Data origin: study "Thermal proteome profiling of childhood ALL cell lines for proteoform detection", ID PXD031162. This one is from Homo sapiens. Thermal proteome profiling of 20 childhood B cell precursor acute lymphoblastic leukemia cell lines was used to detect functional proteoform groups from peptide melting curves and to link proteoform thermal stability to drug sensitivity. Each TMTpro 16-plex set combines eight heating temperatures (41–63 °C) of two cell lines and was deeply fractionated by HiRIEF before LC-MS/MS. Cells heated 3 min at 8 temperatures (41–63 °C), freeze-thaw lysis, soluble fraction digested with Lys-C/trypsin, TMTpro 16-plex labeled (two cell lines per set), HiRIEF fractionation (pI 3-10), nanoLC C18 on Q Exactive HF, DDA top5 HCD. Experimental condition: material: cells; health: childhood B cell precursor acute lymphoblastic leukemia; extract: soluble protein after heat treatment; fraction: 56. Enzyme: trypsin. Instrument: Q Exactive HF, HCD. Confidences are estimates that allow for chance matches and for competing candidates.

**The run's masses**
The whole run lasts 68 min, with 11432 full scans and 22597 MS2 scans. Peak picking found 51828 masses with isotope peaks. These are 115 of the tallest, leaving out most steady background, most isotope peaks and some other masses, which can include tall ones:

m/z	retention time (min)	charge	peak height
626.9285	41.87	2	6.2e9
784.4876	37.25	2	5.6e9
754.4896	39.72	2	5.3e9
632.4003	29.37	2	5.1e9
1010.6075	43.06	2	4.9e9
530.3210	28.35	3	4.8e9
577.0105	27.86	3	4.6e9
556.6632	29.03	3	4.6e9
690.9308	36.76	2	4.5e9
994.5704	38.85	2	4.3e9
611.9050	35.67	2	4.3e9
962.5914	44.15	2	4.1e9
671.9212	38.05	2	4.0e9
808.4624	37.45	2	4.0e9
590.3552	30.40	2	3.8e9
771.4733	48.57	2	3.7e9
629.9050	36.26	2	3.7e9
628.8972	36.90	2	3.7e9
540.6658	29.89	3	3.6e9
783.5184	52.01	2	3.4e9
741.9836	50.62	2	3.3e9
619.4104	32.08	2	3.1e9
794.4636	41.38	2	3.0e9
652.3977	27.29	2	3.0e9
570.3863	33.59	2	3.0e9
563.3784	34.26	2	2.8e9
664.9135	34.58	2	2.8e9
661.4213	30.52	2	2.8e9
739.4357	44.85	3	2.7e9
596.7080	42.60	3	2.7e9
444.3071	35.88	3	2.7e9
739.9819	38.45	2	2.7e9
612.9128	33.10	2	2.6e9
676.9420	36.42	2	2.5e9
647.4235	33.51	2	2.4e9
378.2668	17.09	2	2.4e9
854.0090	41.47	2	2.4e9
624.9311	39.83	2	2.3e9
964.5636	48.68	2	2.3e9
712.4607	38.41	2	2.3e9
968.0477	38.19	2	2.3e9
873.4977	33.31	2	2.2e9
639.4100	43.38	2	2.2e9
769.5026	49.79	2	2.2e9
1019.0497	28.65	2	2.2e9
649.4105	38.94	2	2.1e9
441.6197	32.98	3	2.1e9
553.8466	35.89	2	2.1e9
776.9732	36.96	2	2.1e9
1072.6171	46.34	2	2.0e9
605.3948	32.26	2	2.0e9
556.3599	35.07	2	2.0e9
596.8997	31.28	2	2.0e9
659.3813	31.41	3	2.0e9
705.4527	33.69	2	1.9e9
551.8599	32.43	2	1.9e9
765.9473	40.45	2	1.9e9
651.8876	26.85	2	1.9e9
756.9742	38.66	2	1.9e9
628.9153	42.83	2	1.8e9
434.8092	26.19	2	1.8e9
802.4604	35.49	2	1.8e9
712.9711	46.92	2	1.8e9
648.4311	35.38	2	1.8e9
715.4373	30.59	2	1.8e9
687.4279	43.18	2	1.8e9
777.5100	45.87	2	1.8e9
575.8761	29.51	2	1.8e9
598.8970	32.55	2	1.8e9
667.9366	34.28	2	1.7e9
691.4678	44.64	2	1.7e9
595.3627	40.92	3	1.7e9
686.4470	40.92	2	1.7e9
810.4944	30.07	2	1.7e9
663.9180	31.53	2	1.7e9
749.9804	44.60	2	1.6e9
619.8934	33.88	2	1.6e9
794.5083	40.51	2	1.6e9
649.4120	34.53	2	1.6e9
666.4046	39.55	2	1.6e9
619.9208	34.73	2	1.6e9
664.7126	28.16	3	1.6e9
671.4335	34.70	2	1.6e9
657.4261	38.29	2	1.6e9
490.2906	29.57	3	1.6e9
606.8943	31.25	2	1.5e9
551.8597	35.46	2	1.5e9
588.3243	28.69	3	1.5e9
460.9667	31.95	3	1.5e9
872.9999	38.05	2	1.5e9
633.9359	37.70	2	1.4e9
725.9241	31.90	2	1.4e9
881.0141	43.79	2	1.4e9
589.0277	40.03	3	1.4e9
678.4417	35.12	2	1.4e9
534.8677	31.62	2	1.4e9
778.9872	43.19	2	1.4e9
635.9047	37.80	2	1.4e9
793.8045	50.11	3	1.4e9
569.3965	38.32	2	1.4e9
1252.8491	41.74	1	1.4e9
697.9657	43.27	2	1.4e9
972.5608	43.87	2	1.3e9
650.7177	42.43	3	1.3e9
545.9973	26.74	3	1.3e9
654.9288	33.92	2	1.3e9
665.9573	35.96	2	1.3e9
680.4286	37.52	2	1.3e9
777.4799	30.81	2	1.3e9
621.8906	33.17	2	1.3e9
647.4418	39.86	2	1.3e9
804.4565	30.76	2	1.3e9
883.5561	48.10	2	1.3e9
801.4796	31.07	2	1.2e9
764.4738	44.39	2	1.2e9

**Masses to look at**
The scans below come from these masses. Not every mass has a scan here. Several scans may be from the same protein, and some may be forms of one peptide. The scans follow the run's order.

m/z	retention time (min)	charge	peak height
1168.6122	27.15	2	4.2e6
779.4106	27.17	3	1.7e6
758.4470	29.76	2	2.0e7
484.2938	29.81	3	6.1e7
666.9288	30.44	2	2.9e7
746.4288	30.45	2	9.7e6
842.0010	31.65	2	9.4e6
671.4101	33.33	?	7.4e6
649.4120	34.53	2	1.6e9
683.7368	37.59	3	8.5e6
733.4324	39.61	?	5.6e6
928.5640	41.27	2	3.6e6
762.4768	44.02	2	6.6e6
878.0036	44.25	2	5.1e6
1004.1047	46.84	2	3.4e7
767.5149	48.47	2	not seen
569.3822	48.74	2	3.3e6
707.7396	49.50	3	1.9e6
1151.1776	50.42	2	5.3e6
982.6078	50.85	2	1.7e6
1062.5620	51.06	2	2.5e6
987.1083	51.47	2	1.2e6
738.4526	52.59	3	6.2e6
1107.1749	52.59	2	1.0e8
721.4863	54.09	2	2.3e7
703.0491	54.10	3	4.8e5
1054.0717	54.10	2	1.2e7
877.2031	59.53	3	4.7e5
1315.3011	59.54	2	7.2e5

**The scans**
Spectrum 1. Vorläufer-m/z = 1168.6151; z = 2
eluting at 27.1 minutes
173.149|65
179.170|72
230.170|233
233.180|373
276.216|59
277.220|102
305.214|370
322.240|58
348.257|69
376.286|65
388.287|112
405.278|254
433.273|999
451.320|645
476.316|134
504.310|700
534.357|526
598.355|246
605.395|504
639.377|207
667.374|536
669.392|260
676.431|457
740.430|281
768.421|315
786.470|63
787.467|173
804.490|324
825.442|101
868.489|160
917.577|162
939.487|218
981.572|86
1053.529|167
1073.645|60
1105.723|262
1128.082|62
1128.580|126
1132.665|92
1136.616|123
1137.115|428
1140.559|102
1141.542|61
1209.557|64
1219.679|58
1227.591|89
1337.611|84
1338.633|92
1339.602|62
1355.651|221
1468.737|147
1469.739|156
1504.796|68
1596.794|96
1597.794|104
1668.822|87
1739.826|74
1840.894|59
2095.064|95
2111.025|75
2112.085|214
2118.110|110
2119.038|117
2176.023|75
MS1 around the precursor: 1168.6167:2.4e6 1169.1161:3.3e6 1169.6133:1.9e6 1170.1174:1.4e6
Ion assignments: y1 +K[TMTpro] (451.320), y2 +M[Oxidation] (598.355), y3 +A (669.392), y4 +A (740.430), y5 +Q (868.489), y6 +I (981.572), b1 +[TMTpro]-Q (433.273), b2 +A (504.310), b3 +Y (667.374), b4 +T (768.421), b5 +G (825.442), b6 +N (939.487), b7 +N (1053.529), b8 +S (1140.559), b9 +S (1227.591), b10 +Q (1355.651), b11 +I (1468.737), b12 +Q (1596.794), y2-CH4SO (534.357), y3-CH4SO (605.395), y4-CH4SO (676.431), y5-CH4SO (804.490), y6-CH4SO (917.577), y8-CH4SO (1132.665), y12-CH4SO (1504.796), b10-NH3 (1338.633), a1 (405.278), a2 (476.316), a3 (639.377), p-CH4SO++ (1136.616), intact tag (305.214), b11 M+1 (1469.739), b12 M+1 (1597.794)
ID: [TMTpro]-QAYTGNNSSQIQAAM[Oxidation]K[TMTpro] (prob. 0.99)

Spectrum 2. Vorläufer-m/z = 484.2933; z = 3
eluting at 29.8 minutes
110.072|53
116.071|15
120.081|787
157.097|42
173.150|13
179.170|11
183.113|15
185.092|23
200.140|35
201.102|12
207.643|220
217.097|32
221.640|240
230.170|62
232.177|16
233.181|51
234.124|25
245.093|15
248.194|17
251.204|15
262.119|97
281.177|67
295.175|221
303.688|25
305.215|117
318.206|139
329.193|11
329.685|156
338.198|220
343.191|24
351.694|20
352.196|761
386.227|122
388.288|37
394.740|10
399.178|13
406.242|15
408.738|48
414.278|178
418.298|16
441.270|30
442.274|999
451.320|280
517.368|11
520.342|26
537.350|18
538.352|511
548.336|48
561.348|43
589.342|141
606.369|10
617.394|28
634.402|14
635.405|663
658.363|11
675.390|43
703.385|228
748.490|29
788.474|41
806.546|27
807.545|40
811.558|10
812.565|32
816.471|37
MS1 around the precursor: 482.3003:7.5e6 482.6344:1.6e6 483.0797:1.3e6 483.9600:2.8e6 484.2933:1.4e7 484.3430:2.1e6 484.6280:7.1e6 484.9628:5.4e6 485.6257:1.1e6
Ion assignments: y1 +K[TMTpro] (451.320), y2 +S (538.352), y3 +P (635.405), y3++ (318.206), y4 +L (748.490), b1 +[TMTpro]-H (442.274), b1++ (221.640), b2 +F (589.342), b2++ (295.175), b3 +N (703.385), b3++ (352.196), b4 +L (816.471), b4++ (408.738), y2-H2O (520.342), y3-H2O (617.394), b3-H2O++ (343.191), a1 (414.278), a2 (561.348), a3 (675.390), a4 (788.474), int. PS-CO (157.097), int. PS (185.092), int. FN-CO (234.124), int. FN (262.119), imm. H (110.072), imm. F (120.081), intact tag (305.215)
ID: [TMTpro]-HFNLPSK[TMTpro] (prob. 0.99)

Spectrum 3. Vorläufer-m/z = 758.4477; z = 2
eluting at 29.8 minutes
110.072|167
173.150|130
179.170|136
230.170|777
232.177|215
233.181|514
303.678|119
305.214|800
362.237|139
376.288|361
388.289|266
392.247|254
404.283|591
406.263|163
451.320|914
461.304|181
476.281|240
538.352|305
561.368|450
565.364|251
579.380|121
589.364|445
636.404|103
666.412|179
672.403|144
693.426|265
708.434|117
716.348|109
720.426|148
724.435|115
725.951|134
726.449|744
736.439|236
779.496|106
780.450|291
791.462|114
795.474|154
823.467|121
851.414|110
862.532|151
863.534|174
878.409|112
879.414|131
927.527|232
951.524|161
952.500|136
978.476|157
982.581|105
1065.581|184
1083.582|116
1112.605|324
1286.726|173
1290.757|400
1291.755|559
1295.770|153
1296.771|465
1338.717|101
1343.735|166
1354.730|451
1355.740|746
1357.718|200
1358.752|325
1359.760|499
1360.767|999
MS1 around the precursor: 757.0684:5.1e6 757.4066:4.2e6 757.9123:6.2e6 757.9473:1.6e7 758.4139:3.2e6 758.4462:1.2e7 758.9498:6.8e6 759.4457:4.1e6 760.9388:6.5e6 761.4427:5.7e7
Ion assignments: y1 +K[TMTpro] (451.320), y2 +Q (579.380), y3 +S (666.412), y4 +L (779.496), b1 +[TMTpro]-G (362.237), b2 +N (476.281), b3 +I (589.364), y5-CH4SO (862.532), b4-CH4SO (672.403), a3 (561.368), p-CH4SO++ (725.951), intact tag (305.214), p-CH4SO++ M+1 (726.449), y5-CH4SO M+1 (863.534)
ID: [TMTpro]-GNIM[Oxidation]LSQK[TMTpro] with an M+1 precursor (prob. 0.90)

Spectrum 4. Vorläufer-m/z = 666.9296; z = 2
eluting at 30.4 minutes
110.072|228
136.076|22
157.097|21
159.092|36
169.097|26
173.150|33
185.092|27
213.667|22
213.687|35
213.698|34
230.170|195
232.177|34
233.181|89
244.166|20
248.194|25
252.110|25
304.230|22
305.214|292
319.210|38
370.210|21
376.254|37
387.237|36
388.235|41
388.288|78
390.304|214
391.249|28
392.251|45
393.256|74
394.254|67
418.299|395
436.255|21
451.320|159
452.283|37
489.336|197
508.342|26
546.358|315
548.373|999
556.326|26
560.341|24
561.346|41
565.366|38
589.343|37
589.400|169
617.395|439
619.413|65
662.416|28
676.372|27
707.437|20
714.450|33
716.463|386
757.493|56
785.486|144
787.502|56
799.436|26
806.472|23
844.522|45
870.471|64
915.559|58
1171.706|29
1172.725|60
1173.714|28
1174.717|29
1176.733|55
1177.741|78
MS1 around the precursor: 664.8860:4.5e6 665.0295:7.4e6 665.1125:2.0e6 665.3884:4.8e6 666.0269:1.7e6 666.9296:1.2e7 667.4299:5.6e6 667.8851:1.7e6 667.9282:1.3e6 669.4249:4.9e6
Ion assignments: y1 +K[TMTpro] (451.320), y2 +P (548.373), y3 +A (619.413), y4 +P (716.463), y5 +A (787.502), y5++ (394.254), y6 +G (844.522), y7 +A (915.559), b1 +[TMTpro]-L (418.299), b2 +A (489.336), b3 +G (546.358), b4 +A (617.395), b5 +P (714.450), b6 +A (785.486), a1 (390.304), a4 (589.400), a6 (757.493), int. AP (169.097), intact tag (305.214)
ID: [TMTpro]-LAGAPAPK[TMTpro] (prob. 0.99)

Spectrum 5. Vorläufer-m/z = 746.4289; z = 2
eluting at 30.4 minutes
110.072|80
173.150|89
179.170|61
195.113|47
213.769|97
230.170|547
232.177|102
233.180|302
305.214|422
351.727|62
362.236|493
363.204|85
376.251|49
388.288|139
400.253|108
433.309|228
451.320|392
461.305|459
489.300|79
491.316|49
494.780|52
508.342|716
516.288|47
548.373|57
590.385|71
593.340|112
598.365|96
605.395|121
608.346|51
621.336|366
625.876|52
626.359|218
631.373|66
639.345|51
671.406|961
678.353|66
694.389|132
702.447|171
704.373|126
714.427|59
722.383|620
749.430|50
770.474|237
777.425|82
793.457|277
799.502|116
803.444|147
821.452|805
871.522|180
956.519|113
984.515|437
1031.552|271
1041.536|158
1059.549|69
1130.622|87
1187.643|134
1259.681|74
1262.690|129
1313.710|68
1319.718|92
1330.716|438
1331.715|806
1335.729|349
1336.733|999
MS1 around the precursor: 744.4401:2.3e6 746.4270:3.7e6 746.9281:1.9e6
Ion assignments: y1 +K[TMTpro] (451.320), y2 +G (508.342), y3 +Y (671.406), y4 +V (770.474), y5 +T (871.522), y6 +C[Carbamidomethyl] (1031.552), y7 +V (1130.622), b1 +[TMTpro]-G (362.236), b2 +V (461.305), b3 +C[Carbamidomethyl] (621.336), b4 +T (722.383), b5 +V (821.452), b6 +Y (984.515), b7 +G (1041.536), y2-NH3 (491.316), b4-H2O (704.373), b5-H2O (803.444), a2 (433.309), a3 (593.340), a4 (694.389), a5 (793.457), a6 (956.519), intact tag (305.214)
ID: [TMTpro]-GVC[Carbamidomethyl]TVYGK[TMTpro] (prob. 0.99)

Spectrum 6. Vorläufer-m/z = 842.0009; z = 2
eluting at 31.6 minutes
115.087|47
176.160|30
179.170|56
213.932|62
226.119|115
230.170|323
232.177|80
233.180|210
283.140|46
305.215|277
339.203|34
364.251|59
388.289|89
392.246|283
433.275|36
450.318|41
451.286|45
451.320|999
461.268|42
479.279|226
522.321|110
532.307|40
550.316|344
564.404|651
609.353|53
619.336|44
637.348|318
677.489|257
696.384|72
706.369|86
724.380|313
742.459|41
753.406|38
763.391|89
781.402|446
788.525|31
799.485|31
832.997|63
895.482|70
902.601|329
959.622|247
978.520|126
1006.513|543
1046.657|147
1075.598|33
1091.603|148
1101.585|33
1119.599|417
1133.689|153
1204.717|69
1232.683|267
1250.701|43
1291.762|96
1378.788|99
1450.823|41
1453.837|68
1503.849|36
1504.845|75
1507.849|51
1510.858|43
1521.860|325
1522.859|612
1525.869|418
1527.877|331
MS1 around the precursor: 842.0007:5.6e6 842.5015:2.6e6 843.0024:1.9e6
Ion assignments: y1 +K[TMTpro] (451.320), y2 +L (564.404), y3 +I (677.489), y5 +PQ (902.601), y6 +G (959.622), y7 +S (1046.657), y8 +S (1133.689), y9 +A (1204.717), y10 +S (1291.762), b1 +[TMTpro]-S (392.246), b2 +S (479.279), b3 +A (550.316), b4 +S (637.348), b5 +S (724.380), b6 +G (781.402), b8 +PQ (1006.513), b9 +I (1119.599), b10 +L (1232.683), y4-NH3 (788.525), b2-H2O (461.268), b3-H2O (532.307), b4-H2O (619.336), b5-H2O (706.369), b6-H2O (763.391), b9-H2O (1101.585), a1 (364.251), a2 (451.286), a3 (522.321), a4 (609.353), a5 (696.384), a6 (753.406), a8 (978.520), a9 (1091.603), p-H2O++ (832.997), int. PQ (226.119), int. GPQ (283.140), int. PQI (339.203), intact tag (305.215)
ID: [TMTpro]-SSASSGPQILK[TMTpro] (prob. 0.99)

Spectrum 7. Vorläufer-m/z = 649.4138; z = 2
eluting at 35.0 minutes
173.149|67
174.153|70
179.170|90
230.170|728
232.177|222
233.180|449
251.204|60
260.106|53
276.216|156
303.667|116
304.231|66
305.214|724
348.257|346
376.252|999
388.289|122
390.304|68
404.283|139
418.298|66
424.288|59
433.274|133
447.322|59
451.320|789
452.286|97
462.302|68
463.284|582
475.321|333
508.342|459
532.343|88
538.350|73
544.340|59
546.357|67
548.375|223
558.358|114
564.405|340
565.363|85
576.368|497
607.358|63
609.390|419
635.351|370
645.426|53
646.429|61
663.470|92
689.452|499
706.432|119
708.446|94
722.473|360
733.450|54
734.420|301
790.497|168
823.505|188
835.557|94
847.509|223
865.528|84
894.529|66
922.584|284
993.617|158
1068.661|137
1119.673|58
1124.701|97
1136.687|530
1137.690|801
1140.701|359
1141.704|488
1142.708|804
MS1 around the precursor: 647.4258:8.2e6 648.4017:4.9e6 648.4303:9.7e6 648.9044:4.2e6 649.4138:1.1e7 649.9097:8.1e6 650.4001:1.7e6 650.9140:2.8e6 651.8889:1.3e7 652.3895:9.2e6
Ion assignments: no assignments
ID: no reliable match

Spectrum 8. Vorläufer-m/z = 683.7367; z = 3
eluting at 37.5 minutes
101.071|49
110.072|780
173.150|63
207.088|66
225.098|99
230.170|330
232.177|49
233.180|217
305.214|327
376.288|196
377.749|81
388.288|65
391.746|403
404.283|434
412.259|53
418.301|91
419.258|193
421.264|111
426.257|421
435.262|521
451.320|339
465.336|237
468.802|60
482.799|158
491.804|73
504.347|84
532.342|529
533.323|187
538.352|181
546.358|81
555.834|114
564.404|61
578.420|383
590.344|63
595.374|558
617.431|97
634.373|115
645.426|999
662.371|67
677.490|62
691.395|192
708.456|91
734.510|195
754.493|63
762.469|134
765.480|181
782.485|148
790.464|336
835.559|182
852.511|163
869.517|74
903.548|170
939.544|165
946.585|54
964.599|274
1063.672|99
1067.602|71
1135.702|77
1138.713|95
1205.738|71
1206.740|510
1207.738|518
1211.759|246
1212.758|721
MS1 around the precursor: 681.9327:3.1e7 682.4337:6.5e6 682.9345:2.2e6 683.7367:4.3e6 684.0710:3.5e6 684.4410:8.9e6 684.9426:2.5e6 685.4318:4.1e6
Ion assignments: y1 +K[TMTpro] (451.320), y2 +S (538.352), y3 +G (595.374), y4 +I (708.456), y5 +G (765.480), y6 +S (852.511), y7 +S (939.544), y8 +Q (1067.602), b1 +[TMTpro]-N (419.258), b2 +L (532.342), b3 +L (645.426), b4 +H (782.485), b4++ (391.746), b5 +S (869.517), b5++ (435.262), b6++ +L (491.804), b7++ +Q (555.834), b5-H2O++ (426.257), b6-H2O (964.599), b6-H2O++ (482.799), b8-H2O++ (590.344), b10-H2O++ (662.371), a2 (504.347), a3 (617.431), a4 (754.493), int. HS-H2O (207.088), int. HS (225.098), imm. Q (101.071), imm. H (110.072), intact tag (305.214)
ID: [TMTpro]-NLLHSLQSSGIGSK[TMTpro] (prob. 0.99)

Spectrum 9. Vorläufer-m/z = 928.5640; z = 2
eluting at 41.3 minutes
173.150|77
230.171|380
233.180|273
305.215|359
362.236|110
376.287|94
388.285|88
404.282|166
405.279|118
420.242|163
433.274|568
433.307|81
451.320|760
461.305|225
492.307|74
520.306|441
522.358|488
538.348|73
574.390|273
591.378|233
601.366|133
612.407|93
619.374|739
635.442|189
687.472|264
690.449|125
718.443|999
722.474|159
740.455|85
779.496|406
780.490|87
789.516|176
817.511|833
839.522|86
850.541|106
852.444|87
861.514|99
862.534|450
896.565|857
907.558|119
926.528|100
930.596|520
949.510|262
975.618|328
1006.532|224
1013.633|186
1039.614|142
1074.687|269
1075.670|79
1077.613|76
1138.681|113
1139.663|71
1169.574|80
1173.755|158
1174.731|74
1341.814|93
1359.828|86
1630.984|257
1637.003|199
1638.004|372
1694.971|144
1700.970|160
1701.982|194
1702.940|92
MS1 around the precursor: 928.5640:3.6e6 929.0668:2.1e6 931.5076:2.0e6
Ion assignments: y1 +K[TMTpro] (451.320), y2 +A (522.358), y3 +L (635.442), y4 +S (722.474), y5 +G (779.496), y6 +M[Oxidation] (926.528), y7 +L (1039.614), y8 +V (1138.681), b1 +[TMTpro]-Q (433.274), b2 +S (520.306), b3 +V (619.374), b4 +V (718.443), b5 +V (817.511), b6 +L (930.596), y1-H2O (433.307), y6-CH4SO (862.534), y7-CH4SO (975.618), y8-CH4SO (1074.687), y9-CH4SO (1173.755), b3-H2O (601.366), b7-CH4SO (1013.633), b11-CH4SO (1341.814), a1 (405.279), a2 (492.307), a3 (591.378), a4 (690.449), a5 (789.516), p-CH4SO++ (896.565), intact tag (305.215)
ID: [TMTpro]-QSVVVLM[Oxidation]GSLAK[TMTpro] (prob. 0.99)
Probably mixed in: [TMTpro]-GVLLYGPPGC[Carbamidomethyl]SK[TMTpro], charge 2, m/z 928.53; its peaks: b2 (461.305), b3 (574.390), b4 (687.472), b5 (850.541), b6 (907.558), y6 (949.510), y7 (1006.532)

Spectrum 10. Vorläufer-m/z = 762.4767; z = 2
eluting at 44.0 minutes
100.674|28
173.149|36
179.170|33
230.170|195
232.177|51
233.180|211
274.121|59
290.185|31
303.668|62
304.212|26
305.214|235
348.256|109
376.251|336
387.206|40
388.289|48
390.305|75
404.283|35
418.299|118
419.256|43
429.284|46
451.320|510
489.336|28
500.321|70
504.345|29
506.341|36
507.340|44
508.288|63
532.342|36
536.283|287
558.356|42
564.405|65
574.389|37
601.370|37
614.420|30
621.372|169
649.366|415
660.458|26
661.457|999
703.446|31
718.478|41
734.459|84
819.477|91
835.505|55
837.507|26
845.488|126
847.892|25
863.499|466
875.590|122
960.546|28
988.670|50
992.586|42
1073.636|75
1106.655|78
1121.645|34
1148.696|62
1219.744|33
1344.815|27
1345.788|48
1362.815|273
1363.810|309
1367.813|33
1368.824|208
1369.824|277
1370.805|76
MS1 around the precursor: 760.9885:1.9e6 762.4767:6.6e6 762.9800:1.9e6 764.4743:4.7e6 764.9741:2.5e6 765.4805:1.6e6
Ion assignments: y1 +K[TMTpro] (451.320), y2 +L (564.405), y3 +P (661.457), y5 +LT (875.590), y6 +L (988.670), y7 +C[Carbamidomethyl] (1148.696), b1 +[TMTpro]-A (376.251), b2 +C[Carbamidomethyl] (536.283), b3 +L (649.366), b5 +LT (863.499), b6 +P (960.546), b7 +L (1073.636), b5-H2O (845.488), a1 (348.256), a2 (508.288), a3 (621.372), a5 (835.505), int. C[Carbamidomethyl]L (274.121), int. C[Carbamidomethyl]LL (387.206), intact tag (305.214)
ID: [TMTpro]-AC[Carbamidomethyl]LLTPLK[TMTpro] (prob. 0.99)

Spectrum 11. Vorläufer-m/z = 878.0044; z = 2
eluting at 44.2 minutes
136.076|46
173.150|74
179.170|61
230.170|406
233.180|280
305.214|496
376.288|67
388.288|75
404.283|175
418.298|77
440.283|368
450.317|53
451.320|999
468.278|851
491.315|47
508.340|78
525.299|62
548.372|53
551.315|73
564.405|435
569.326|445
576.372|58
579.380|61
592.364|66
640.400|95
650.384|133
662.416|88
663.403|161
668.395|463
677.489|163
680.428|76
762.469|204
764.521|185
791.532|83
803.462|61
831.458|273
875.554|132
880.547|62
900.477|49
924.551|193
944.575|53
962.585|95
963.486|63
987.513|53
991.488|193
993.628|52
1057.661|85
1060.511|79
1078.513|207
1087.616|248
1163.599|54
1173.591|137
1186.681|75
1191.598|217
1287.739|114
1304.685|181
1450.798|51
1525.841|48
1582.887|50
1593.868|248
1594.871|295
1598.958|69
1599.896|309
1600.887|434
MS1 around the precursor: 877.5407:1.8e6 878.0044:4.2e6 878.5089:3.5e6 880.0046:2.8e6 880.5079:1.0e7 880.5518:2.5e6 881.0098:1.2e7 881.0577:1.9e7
Ion assignments: y1 +K[TMTpro] (451.320), y2 +I (564.405), y3 +L (677.489), y4 +S (764.521), y5 +C[Carbamidomethyl] (924.551), y6 +Y (1087.616), y7 +V (1186.681), y8 +T (1287.739), b1 +[TMTpro]-Y (468.278), b2 +T (569.326), b3 +V (668.395), b4 +Y (831.458), b5 +C[Carbamidomethyl] (991.488), b6 +S (1078.513), b7 +L (1191.598), b8 +I (1304.685), b2-H2O (551.315), b3-H2O (650.384), b6-H2O (1060.511), b7-H2O (1173.591), a1 (440.283), a3 (640.400), a4 (803.462), imm. Y (136.076), intact tag (305.214)
ID: [TMTpro]-YTVYC[Carbamidomethyl]SLIK[TMTpro] (prob. 0.99)

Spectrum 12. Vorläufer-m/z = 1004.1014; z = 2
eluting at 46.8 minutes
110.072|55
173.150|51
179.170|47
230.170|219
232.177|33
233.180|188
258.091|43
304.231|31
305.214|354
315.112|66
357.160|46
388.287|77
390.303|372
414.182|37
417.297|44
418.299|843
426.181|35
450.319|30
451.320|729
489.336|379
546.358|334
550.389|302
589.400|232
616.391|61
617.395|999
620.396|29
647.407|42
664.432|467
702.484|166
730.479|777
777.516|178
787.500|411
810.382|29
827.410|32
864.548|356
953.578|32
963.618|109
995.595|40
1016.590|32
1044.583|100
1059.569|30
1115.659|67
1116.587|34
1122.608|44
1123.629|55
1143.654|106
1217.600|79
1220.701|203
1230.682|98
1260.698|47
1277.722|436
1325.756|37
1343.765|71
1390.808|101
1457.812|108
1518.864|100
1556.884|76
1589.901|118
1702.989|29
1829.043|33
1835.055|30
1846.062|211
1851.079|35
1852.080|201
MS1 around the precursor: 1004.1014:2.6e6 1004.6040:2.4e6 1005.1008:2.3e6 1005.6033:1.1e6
Ion assignments: y1 +K[TMTpro] (451.320), y2 +V (550.389), y3 +N (664.432), y4 +L (777.516), y5 +S (864.548), y6 +V (963.618), y8 +PC[Carbamidomethyl] (1220.701), y9 +G (1277.722), y10 +I (1390.808), y12 +GA (1518.864), y13 +A (1589.901), b1 +[TMTpro]-I (418.299), b2 +A (489.336), b3 +G (546.358), b4 +A (617.395), b5 +I (730.479), b6 +G (787.500), b8 +PC[Carbamidomethyl] (1044.583), b9 +V (1143.654), b10 +S (1230.682), b11 +L (1343.765), b12 +N (1457.812), b13 +V (1556.884), y3-NH3 (647.407), y9-NH3 (1260.698), b11-H2O (1325.756), a1 (390.303), a4 (589.400), a5 (702.484), a8 (1016.590), a9 (1115.659), p-NH3++ (995.595), int. PC[Carbamidomethyl] (258.091), int. GPC[Carbamidomethyl] (315.112), int. PC[Carbamidomethyl]V (357.160), int. GPC[Carbamidomethyl]V (414.182), intact tag (305.214)
ID: [TMTpro]-IAGAIGPC[Carbamidomethyl]VSLNVK[TMTpro] (prob. 0.99)

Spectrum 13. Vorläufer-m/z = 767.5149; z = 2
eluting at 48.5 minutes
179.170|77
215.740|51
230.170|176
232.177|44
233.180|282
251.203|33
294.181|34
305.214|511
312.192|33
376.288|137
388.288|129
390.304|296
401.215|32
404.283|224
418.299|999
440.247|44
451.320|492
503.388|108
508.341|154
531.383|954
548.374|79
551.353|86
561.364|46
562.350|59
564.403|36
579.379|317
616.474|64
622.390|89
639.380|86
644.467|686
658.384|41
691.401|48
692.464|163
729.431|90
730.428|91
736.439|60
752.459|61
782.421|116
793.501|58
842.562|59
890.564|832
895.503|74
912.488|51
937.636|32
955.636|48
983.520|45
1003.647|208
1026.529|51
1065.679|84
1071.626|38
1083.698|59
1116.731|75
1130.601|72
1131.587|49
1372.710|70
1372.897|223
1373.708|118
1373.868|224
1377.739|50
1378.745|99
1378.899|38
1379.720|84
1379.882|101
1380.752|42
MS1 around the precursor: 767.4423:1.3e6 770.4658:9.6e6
Ion assignments: y1 +K[TMTpro] (451.320), y2 +Q (579.379), y3 +I (692.464), y5 +PT (890.564), y6 +L (1003.647), y7 +I (1116.731), b1 +[TMTpro]-L (418.299), b2 +I (531.383), b3 +L (644.467), b5 +PT (842.562), y2-H2O (561.364), y2-NH3 (562.350), b6-H2O (937.636), a1 (390.304), a2 (503.388), a3 (616.474), int. LPT-H2O (294.181), int. LPT (312.192), int. PTIQ (440.247), intact tag (305.214)
ID: [TMTpro]-LILPTIQK[TMTpro] (prob. 0.99)

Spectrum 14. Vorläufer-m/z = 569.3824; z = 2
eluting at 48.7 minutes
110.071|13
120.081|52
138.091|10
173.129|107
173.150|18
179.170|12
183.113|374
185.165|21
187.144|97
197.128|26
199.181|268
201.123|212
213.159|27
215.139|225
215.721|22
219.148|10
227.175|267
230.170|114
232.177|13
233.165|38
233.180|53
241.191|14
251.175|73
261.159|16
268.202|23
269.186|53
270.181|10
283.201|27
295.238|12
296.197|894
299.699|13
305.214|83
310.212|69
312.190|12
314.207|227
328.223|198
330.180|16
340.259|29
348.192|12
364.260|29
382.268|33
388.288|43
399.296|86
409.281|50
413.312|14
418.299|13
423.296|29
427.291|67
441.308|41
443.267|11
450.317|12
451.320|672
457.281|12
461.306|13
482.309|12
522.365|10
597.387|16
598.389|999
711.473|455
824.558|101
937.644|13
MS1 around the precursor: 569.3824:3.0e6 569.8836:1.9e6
Ion assignments: y1 +K[TMTpro] (451.320), y2 +F (598.389), y3 +L (711.473), y4 +L (824.558), y5 +L (937.644), b2 +VT (201.123), b3 +L (314.207), b4 +L (427.291), b2-H2O (183.113), b3-H2O (296.197), b4-H2O (409.281), b5-H2O (522.365), a2 (173.129), a4 (399.296), int. TL-CO (187.144), int. TL-H2O (197.128), int. LL-CO (199.181), int. TL (215.139), int. LL (227.175), int. LF-CO (233.165), int. LF (261.159), int. TLL-H2O (310.212), int. TLL (328.223), int. LLL (340.259), int. TLLL (441.308), imm. F (120.081), intact tag (305.214)
ID: VTLLLFK[TMTpro] (prob. 0.90); or VTLIIFK[TMTpro] (prob. 0.05)
Mass alone cannot separate the I and L versions.

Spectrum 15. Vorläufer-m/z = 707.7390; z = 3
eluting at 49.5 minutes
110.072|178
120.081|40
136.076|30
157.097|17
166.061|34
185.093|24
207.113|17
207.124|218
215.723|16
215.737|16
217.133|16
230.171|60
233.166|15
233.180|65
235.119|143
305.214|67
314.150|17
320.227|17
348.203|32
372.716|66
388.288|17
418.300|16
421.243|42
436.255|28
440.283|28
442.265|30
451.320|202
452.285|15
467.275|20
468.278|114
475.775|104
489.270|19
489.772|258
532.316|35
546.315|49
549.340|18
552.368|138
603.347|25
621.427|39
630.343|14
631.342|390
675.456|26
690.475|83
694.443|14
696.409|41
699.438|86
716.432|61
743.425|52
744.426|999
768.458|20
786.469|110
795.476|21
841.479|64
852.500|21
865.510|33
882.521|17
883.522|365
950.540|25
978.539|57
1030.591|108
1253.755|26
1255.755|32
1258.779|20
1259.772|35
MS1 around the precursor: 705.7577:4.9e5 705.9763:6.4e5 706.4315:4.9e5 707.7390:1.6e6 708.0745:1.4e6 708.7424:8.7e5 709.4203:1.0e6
Ion assignments: y1 +K[TMTpro] (451.320), y2 +T (552.368), y3 +F (699.438), y4 +S (786.469), y5 +P (883.522), y5++ (442.265), y6 +F (1030.591), b1 +[TMTpro]-Y (468.278), b2 +Y (631.342), b3 +L (744.426), b4 +P (841.479), b5 +H (978.539), b5++ (489.772), b6++ +L (546.315), y4-H2O (768.458), y5-H2O (865.510), a1 (440.283), a2 (603.347), a3 (716.432), a5 (950.540), int. PS-CO (157.097), int. PS (185.093), int. PH-CO (207.124), int. PH (235.119), int. LPH (348.203), imm. H (110.072), imm. F (120.081), imm. Y (136.076), intact tag (305.214)
ID: [TMTpro]-YYLPHLFPSFTK[TMTpro] (prob. 0.99)
Probably mixed in: [TMTpro]-MIFVGIK[TMTpro], charge 2, m/z 708.45; its peaks: b2 (549.340), y3 (621.427), b3 (696.409), b4 (795.476), b5 (852.500)

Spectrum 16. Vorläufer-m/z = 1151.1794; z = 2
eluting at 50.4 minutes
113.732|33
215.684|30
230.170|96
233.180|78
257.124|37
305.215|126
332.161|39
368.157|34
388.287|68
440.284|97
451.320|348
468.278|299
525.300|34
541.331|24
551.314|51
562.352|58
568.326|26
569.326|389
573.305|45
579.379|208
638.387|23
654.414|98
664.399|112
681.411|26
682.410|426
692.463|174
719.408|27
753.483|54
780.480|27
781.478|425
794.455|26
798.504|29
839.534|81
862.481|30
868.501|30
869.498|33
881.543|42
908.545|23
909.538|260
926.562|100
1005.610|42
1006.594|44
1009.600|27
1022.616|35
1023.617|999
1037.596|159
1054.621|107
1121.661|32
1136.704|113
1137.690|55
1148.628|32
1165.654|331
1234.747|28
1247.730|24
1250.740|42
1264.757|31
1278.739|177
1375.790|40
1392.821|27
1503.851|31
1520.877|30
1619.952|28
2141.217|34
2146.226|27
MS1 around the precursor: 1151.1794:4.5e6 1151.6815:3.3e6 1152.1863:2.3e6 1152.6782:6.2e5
Ion assignments: y1 +K[TMTpro] (451.320), y2 +Q (579.379), y3 +L (692.463), y4 +F (839.534), y5 +S (926.562), y6 +P (1023.617), y7 +I (1136.704), y8 +Q (1264.757), y9 +Q (1392.821), y10 +Q (1520.877), y11 +V (1619.952), b1 +[TMTpro]-Y (468.278), b2 +T (569.326), b3 +I (682.410), b4 +V (781.478), b5 +Q (909.538), b6 +Q (1037.596), b7 +Q (1165.654), b8 +I (1278.739), b9 +P (1375.790), y2-NH3 (562.352), y5-H2O (908.545), y6-H2O (1005.610), y6-NH3 (1006.594), y8-NH3 (1247.730), y10-NH3 (1503.851), b2-H2O (551.314), b3-H2O (664.399), b7-NH3 (1148.628), a1 (440.284), a2 (541.331), a3 (654.414), a4 (753.483), a5 (881.543), a6 (1009.600), a8 (1250.740), int. QQ (257.124), int. PSF (332.161), int. PSFLQ (573.305), intact tag (305.215)
ID: [TMTpro]-YTIVQQQIPSFLQK[TMTpro] (prob. 0.99)

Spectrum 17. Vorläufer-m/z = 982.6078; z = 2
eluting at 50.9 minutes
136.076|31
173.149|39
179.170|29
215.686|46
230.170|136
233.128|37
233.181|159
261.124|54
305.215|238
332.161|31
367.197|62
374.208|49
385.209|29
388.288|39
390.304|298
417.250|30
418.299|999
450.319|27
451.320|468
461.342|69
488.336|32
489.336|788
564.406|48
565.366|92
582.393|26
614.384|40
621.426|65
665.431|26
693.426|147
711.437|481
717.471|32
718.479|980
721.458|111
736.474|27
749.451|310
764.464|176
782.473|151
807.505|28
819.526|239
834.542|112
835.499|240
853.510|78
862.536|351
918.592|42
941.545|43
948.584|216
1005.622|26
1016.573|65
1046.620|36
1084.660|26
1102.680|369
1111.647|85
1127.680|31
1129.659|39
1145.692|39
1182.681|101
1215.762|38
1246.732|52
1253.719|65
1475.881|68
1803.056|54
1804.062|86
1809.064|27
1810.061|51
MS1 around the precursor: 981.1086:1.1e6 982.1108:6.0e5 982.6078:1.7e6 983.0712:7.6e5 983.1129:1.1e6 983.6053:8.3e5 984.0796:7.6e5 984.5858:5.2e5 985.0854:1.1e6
Ion assignments: y1 +K[TMTpro] (451.320), y2 +L (564.406), y3 +G (621.426), y4 +P (718.479), y5 +T (819.526), y6 +V (918.592), y7 +S (1005.622), y8 +P (1102.680), y9 +L (1215.762), y11 +PY (1475.881), b1 +[TMTpro]-L (418.299), b2 +A (489.336), b4 +PY (749.451), b5 +L (862.536), b7 +PS (1046.620), b8 +V (1145.692), b9 +T (1246.732), y8-H2O (1084.660), b8-H2O (1127.680), a1 (390.304), a2 (461.342), a4 (721.458), a5 (834.542), int. PY-CO (233.128), int. PY (261.124), int. APY (332.161), int. PYL (374.208), int. PSVT (385.209), imm. Y (136.076), intact tag (305.215)
ID: [TMTpro]-LAPYLPSVTPGLK[TMTpro] (prob. 0.99)

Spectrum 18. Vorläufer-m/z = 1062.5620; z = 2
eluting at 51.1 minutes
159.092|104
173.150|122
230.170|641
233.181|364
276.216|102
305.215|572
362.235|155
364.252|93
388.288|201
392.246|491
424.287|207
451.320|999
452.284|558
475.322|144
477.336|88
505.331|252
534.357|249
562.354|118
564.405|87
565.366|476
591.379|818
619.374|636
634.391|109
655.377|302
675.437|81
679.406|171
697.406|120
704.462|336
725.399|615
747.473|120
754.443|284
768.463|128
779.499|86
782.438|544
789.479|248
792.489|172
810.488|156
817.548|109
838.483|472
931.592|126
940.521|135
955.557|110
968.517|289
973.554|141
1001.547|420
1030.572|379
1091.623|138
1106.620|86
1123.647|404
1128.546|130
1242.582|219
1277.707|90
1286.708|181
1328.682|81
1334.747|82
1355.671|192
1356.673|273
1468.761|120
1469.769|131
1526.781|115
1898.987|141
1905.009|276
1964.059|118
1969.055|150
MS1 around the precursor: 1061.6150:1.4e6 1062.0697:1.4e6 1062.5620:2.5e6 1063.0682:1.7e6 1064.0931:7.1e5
Ion assignments: y1 +K[TMTpro] (451.320), y3 +GM[Oxidation] (655.377), y4 +L (768.463), b1 +[TMTpro]-S (392.246), b2 +L (505.331), b3 +N (619.374), b4 +Y (782.438), b5 +W (968.517), b6 +C[Carbamidomethyl] (1128.546), b7 +N (1242.582), b8 +L (1355.671), b9 +L (1468.761), y2-CH4SO (534.357), y4-CH4SO (704.462), y5-CH4SO (817.548), y6-CH4SO (931.592), y7-CH4SO (1091.623), y8-CH4SO (1277.707), a1 (364.252), a2 (477.336), a3 (591.379), a4 (754.443), a5 (940.521), imm. W (159.092), intact tag (305.215), b8 M+1 (1356.673), b9 M+1 (1469.769)
ID: [TMTpro]-SLNYWC[Carbamidomethyl]NLLGM[Oxidation]K[TMTpro] with an M+1 precursor (prob. 0.85)

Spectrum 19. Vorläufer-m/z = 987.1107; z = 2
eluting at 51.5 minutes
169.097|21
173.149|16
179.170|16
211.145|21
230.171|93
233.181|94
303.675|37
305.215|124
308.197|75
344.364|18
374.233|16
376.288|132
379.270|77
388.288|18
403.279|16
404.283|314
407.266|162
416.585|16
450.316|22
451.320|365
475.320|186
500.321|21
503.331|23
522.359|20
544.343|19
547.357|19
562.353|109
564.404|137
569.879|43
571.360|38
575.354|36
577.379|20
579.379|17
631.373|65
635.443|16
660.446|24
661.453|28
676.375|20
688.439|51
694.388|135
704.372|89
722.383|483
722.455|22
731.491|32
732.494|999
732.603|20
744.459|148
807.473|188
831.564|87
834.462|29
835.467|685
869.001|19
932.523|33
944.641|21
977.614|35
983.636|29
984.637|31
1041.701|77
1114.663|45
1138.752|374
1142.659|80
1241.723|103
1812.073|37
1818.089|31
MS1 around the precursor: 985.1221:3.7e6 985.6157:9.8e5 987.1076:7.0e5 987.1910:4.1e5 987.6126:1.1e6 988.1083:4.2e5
Ion assignments: y1 +K[TMTpro] (451.320), y2 +I (564.404), y3 +A (635.443), y4 +P (732.494), y5 +V (831.564), y6 +L (944.641), y7 +P (1041.701), y8 +P (1138.752), y8++ (569.879), b1 +[TMTpro]-V (404.283), b2 +A (475.320), b3 +S (562.353), b4 +C[Carbamidomethyl] (722.383), b5 +L (835.467), b6 +P (932.523), b8 +PL (1142.659), b9 +V (1241.723), b3-H2O (544.343), b4-H2O (704.372), a1 (376.288), a4 (694.388), a5 (807.473), a8 (1114.663), int. PA (169.097), int. LP (211.145), int. LPP (308.197), int. PPLV (407.266), int. PPLVPA (575.354), intact tag (305.215)
ID: [TMTpro]-VASC[Carbamidomethyl]LPPLVPAIK[TMTpro] (prob. 0.99)

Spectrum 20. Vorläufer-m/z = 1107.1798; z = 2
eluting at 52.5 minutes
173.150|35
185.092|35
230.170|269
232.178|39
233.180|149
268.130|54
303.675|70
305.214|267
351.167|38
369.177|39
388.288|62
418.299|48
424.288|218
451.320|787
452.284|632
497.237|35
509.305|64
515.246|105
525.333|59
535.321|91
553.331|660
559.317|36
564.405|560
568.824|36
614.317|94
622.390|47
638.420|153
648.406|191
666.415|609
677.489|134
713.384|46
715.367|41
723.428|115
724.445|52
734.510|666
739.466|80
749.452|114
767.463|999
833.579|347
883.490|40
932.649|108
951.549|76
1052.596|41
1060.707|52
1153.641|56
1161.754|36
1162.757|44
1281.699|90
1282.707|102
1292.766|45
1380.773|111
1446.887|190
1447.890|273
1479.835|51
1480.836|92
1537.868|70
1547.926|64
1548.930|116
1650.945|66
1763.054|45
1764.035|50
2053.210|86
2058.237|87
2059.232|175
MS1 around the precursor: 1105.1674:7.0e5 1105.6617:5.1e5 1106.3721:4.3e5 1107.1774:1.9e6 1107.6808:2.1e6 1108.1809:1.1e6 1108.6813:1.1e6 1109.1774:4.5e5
Ion assignments: y1 +K[TMTpro] (451.320), y2 +L (564.405), y3 +I (677.489), y4 +G (734.510), y5 +V (833.579), y6 +V (932.649), y7 +Q (1060.707), y8 +T (1161.754), y11 +PST (1446.887), y12 +T (1547.926), b1 +[TMTpro]-F (452.284), b2 +T (553.331), b3 +I (666.415), b4 +T (767.463), b6 +PS (951.549), b7 +T (1052.596), b8 +T (1153.641), b9 +Q (1281.699), b10 +V (1380.773), b11 +V (1479.835), b2-H2O (535.321), b3-H2O (648.406), b4-H2O (749.452), a1 (424.288), a2 (525.333), a3 (638.420), a4 (739.466), int. PS (185.092), int. PSTTQ (515.246), int. PSTTQV (614.317), intact tag (305.214), y8 M+1 (1162.757), b9 M+1 (1282.707), y11 M+1 (1447.890), b11 M+1 (1480.836), y12 M+1 (1548.930)
ID: [TMTpro]-FTITPSTTQVVGILK[TMTpro] (prob. 0.99)

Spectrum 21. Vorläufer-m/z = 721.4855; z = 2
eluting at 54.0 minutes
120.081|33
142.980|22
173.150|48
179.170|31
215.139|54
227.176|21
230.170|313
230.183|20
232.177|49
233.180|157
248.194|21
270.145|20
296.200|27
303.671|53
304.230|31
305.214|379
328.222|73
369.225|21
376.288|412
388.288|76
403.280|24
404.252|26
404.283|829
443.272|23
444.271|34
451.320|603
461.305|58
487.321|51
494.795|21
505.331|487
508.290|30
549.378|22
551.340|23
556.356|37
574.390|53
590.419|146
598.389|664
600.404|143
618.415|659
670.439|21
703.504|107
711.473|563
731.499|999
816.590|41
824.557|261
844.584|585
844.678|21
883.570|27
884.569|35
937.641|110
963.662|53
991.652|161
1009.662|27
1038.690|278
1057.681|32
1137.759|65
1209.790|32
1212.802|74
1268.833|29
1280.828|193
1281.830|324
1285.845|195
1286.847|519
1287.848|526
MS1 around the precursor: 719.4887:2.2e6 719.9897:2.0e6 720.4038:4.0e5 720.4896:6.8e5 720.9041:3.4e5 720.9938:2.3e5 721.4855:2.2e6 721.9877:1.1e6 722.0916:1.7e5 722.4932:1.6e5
Ion assignments: y1 +K[TMTpro] (451.320), y2 +F (598.389), y3 +L (711.473), y4 +L (824.557), y5 +L (937.641), y6 +T (1038.690), b1 +[TMTpro]-V (404.283), b2 +T (505.331), b3 +L (618.415), b4 +L (731.499), b5 +L (844.584), b6 +F (991.652), b2-H2O (487.321), b3-H2O (600.404), a1 (376.288), a3 (590.419), a4 (703.504), a5 (816.590), a6 (963.662), int. TL (215.139), int. LL (227.176), int. TLL (328.222), imm. F (120.081), intact tag (305.214)
ID: [TMTpro]-VTLLLFK[TMTpro] (prob. 0.50); or [TMTpro]-VTLIIFK[TMTpro] (prob. 0.50)
Mass alone cannot separate the I and L versions.

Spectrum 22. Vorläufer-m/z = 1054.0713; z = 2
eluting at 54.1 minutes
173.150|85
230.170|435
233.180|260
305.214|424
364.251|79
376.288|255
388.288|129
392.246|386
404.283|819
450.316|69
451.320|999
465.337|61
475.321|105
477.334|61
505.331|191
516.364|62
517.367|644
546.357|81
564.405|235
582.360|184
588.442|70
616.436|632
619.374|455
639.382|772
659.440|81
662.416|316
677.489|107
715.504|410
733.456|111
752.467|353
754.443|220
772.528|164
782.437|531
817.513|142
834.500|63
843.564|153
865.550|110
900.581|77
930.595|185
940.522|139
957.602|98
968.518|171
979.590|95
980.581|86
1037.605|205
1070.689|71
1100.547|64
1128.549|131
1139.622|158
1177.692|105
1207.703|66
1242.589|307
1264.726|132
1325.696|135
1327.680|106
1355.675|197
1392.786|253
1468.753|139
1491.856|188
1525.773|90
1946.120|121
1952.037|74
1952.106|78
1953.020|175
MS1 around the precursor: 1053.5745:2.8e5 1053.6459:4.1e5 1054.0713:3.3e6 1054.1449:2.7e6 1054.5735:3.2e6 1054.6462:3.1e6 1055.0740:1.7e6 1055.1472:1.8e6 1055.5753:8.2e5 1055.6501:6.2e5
Ion assignments: y1 +K[TMTpro] (451.320), y2 +M (582.360), y3 +G (639.382), y4 +L (752.467), y5 +L (865.550), y6 +N (979.590), y7 +C[Carbamidomethyl] (1139.622), y8 +W (1325.696), b1 +[TMTpro]-S (392.246), b2 +L (505.331), b3 +N (619.374), b4 +Y (782.437), b5 +W (968.518), b6 +C[Carbamidomethyl] (1128.549), b7 +N (1242.589), b8 +L (1355.675), b9 +L (1468.753), b10 +G (1525.773), a1 (364.251), a2 (477.334), a4 (754.443), a5 (940.522), a6 (1100.547), a8 (1327.680), intact tag (305.214)
ID: [TMTpro]-SLNYWC[Carbamidomethyl]NLLGMK[TMTpro] (prob. 0.99)

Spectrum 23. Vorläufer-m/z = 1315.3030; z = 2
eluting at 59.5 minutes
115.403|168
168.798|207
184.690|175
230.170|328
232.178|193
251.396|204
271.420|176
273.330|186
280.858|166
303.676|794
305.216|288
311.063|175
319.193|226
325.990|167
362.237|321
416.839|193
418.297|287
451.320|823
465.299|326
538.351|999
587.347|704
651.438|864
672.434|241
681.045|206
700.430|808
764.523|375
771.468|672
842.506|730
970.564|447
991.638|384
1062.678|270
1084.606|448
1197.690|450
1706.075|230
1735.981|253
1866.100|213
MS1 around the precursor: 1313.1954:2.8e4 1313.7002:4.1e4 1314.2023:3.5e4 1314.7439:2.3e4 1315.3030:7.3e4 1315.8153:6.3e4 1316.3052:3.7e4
Ion assignments: y1 +K[TMTpro] (451.320), y2 +S (538.351), y3 +L (651.438), y4 +L (764.523), y6 +NL (991.638), y7 +A (1062.678), b1 +[TMTpro]-G (362.237), b3 +PQ (587.347), b4 +L (700.430), b5 +A (771.468), b6 +A (842.506), b7 +Q (970.564), b8 +N (1084.606), b9 +L (1197.690), b15-NH3 (1735.981), a4 (672.434), intact tag (305.216)
ID: [TMTpro]-GPQLAAQNLGISLANLLLSK[TMTpro] (prob. 0.99)

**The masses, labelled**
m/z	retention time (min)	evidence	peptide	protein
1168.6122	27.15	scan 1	[TMTpro]-QAYTGNNSSQIQAAM[Oxidation]K[TMTpro]	TOMM70
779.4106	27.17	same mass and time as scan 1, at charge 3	[TMTpro]-QAYTGNNSSQIQAAM[Oxidation]K[TMTpro]	TOMM70
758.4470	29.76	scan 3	[TMTpro]-GNIM[Oxidation]LSQK[TMTpro] with an M+1 precursor	HSD17B4
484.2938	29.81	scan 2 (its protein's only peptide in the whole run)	[TMTpro]-HFNLPSK[TMTpro]	TBC1D24 (rests on one peptide)
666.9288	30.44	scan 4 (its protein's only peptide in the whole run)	[TMTpro]-LAGAPAPK[TMTpro]	PGP (rests on one peptide)
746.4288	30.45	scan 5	[TMTpro]-GVC[Carbamidomethyl]TVYGK[TMTpro]	CAPZA2
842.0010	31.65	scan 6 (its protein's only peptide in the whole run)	[TMTpro]-SSASSGPQILK[TMTpro]	ITGA5 (rests on one peptide)
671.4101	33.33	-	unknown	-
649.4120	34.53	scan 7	unknown	-
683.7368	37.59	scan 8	[TMTpro]-NLLHSLQSSGIGSK[TMTpro]	GCN1
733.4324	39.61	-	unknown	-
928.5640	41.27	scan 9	[TMTpro]-QSVVVLM[Oxidation]GSLAK[TMTpro]	GCN1
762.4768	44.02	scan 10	[TMTpro]-AC[Carbamidomethyl]LLTPLK[TMTpro]	SEC23B
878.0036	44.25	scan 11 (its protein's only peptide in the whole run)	[TMTpro]-YTVYC[Carbamidomethyl]SLIK[TMTpro]	EIF3M (rests on one peptide)
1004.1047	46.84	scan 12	[TMTpro]-IAGAIGPC[Carbamidomethyl]VSLNVK[TMTpro]	SEC23B
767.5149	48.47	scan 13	[TMTpro]-LILPTIQK[TMTpro]	GCN1
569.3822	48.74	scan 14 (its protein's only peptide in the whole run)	VTLLLFK[TMTpro]	TPRKB (or a close relative) (rests on one peptide)
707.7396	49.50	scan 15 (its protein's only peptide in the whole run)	[TMTpro]-YYLPHLFPSFTK[TMTpro]	RALGAPA2 (rests on one peptide)
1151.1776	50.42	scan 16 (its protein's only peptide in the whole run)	[TMTpro]-YTIVQQQIPSFLQK[TMTpro]	TUBGCP2 (rests on one peptide)
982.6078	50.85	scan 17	[TMTpro]-LAPYLPSVTPGLK[TMTpro]	GCN1
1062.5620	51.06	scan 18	[TMTpro]-SLNYWC[Carbamidomethyl]NLLGM[Oxidation]K[TMTpro] with an M+1 precursor	GLOD4
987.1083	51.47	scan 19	[TMTpro]-VASC[Carbamidomethyl]LPPLVPAIK[TMTpro]	GCN1
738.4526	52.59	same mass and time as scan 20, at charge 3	[TMTpro]-FTITPSTTQVVGILK[TMTpro]	CAPZA2
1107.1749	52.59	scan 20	[TMTpro]-FTITPSTTQVVGILK[TMTpro]	CAPZA2
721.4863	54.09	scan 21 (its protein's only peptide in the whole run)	[TMTpro]-VTLLLFK[TMTpro] (I or L uncertain)	TPRKB (or a close relative) (rests on one peptide)
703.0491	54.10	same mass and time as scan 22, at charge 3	[TMTpro]-SLNYWC[Carbamidomethyl]NLLGMK[TMTpro]	GLOD4
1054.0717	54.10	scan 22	[TMTpro]-SLNYWC[Carbamidomethyl]NLLGMK[TMTpro]	GLOD4
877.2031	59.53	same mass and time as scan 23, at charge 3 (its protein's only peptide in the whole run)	[TMTpro]-GPQLAAQNLGISLANLLLSK[TMTpro]	HMBS (rests on one peptide)
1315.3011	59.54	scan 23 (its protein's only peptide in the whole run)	[TMTpro]-GPQLAAQNLGISLANLLLSK[TMTpro]	HMBS (rests on one peptide)

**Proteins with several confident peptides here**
- Scans 5 and 20: 2 peptides of F-actin-capping protein subunit alpha-2 (CAPZA2, P47755). These scans cover residues 139-146 and 179-193 of its 286 residues.
- Scans 8, 9, 13, 17 and 19: 5 peptides of Stalled ribosome sensor GCN1 (GCN1, Q92616). These scans cover residues 88-101, 261-268, 1317-1328, 1359-1371 and 1651-1663 of its 2671 residues.
- Scans 10 and 12: 2 peptides of Protein transport protein Sec23B (SEC23B, Q15437). These scans cover residues 39-46 and 418-431 of its 767 residues.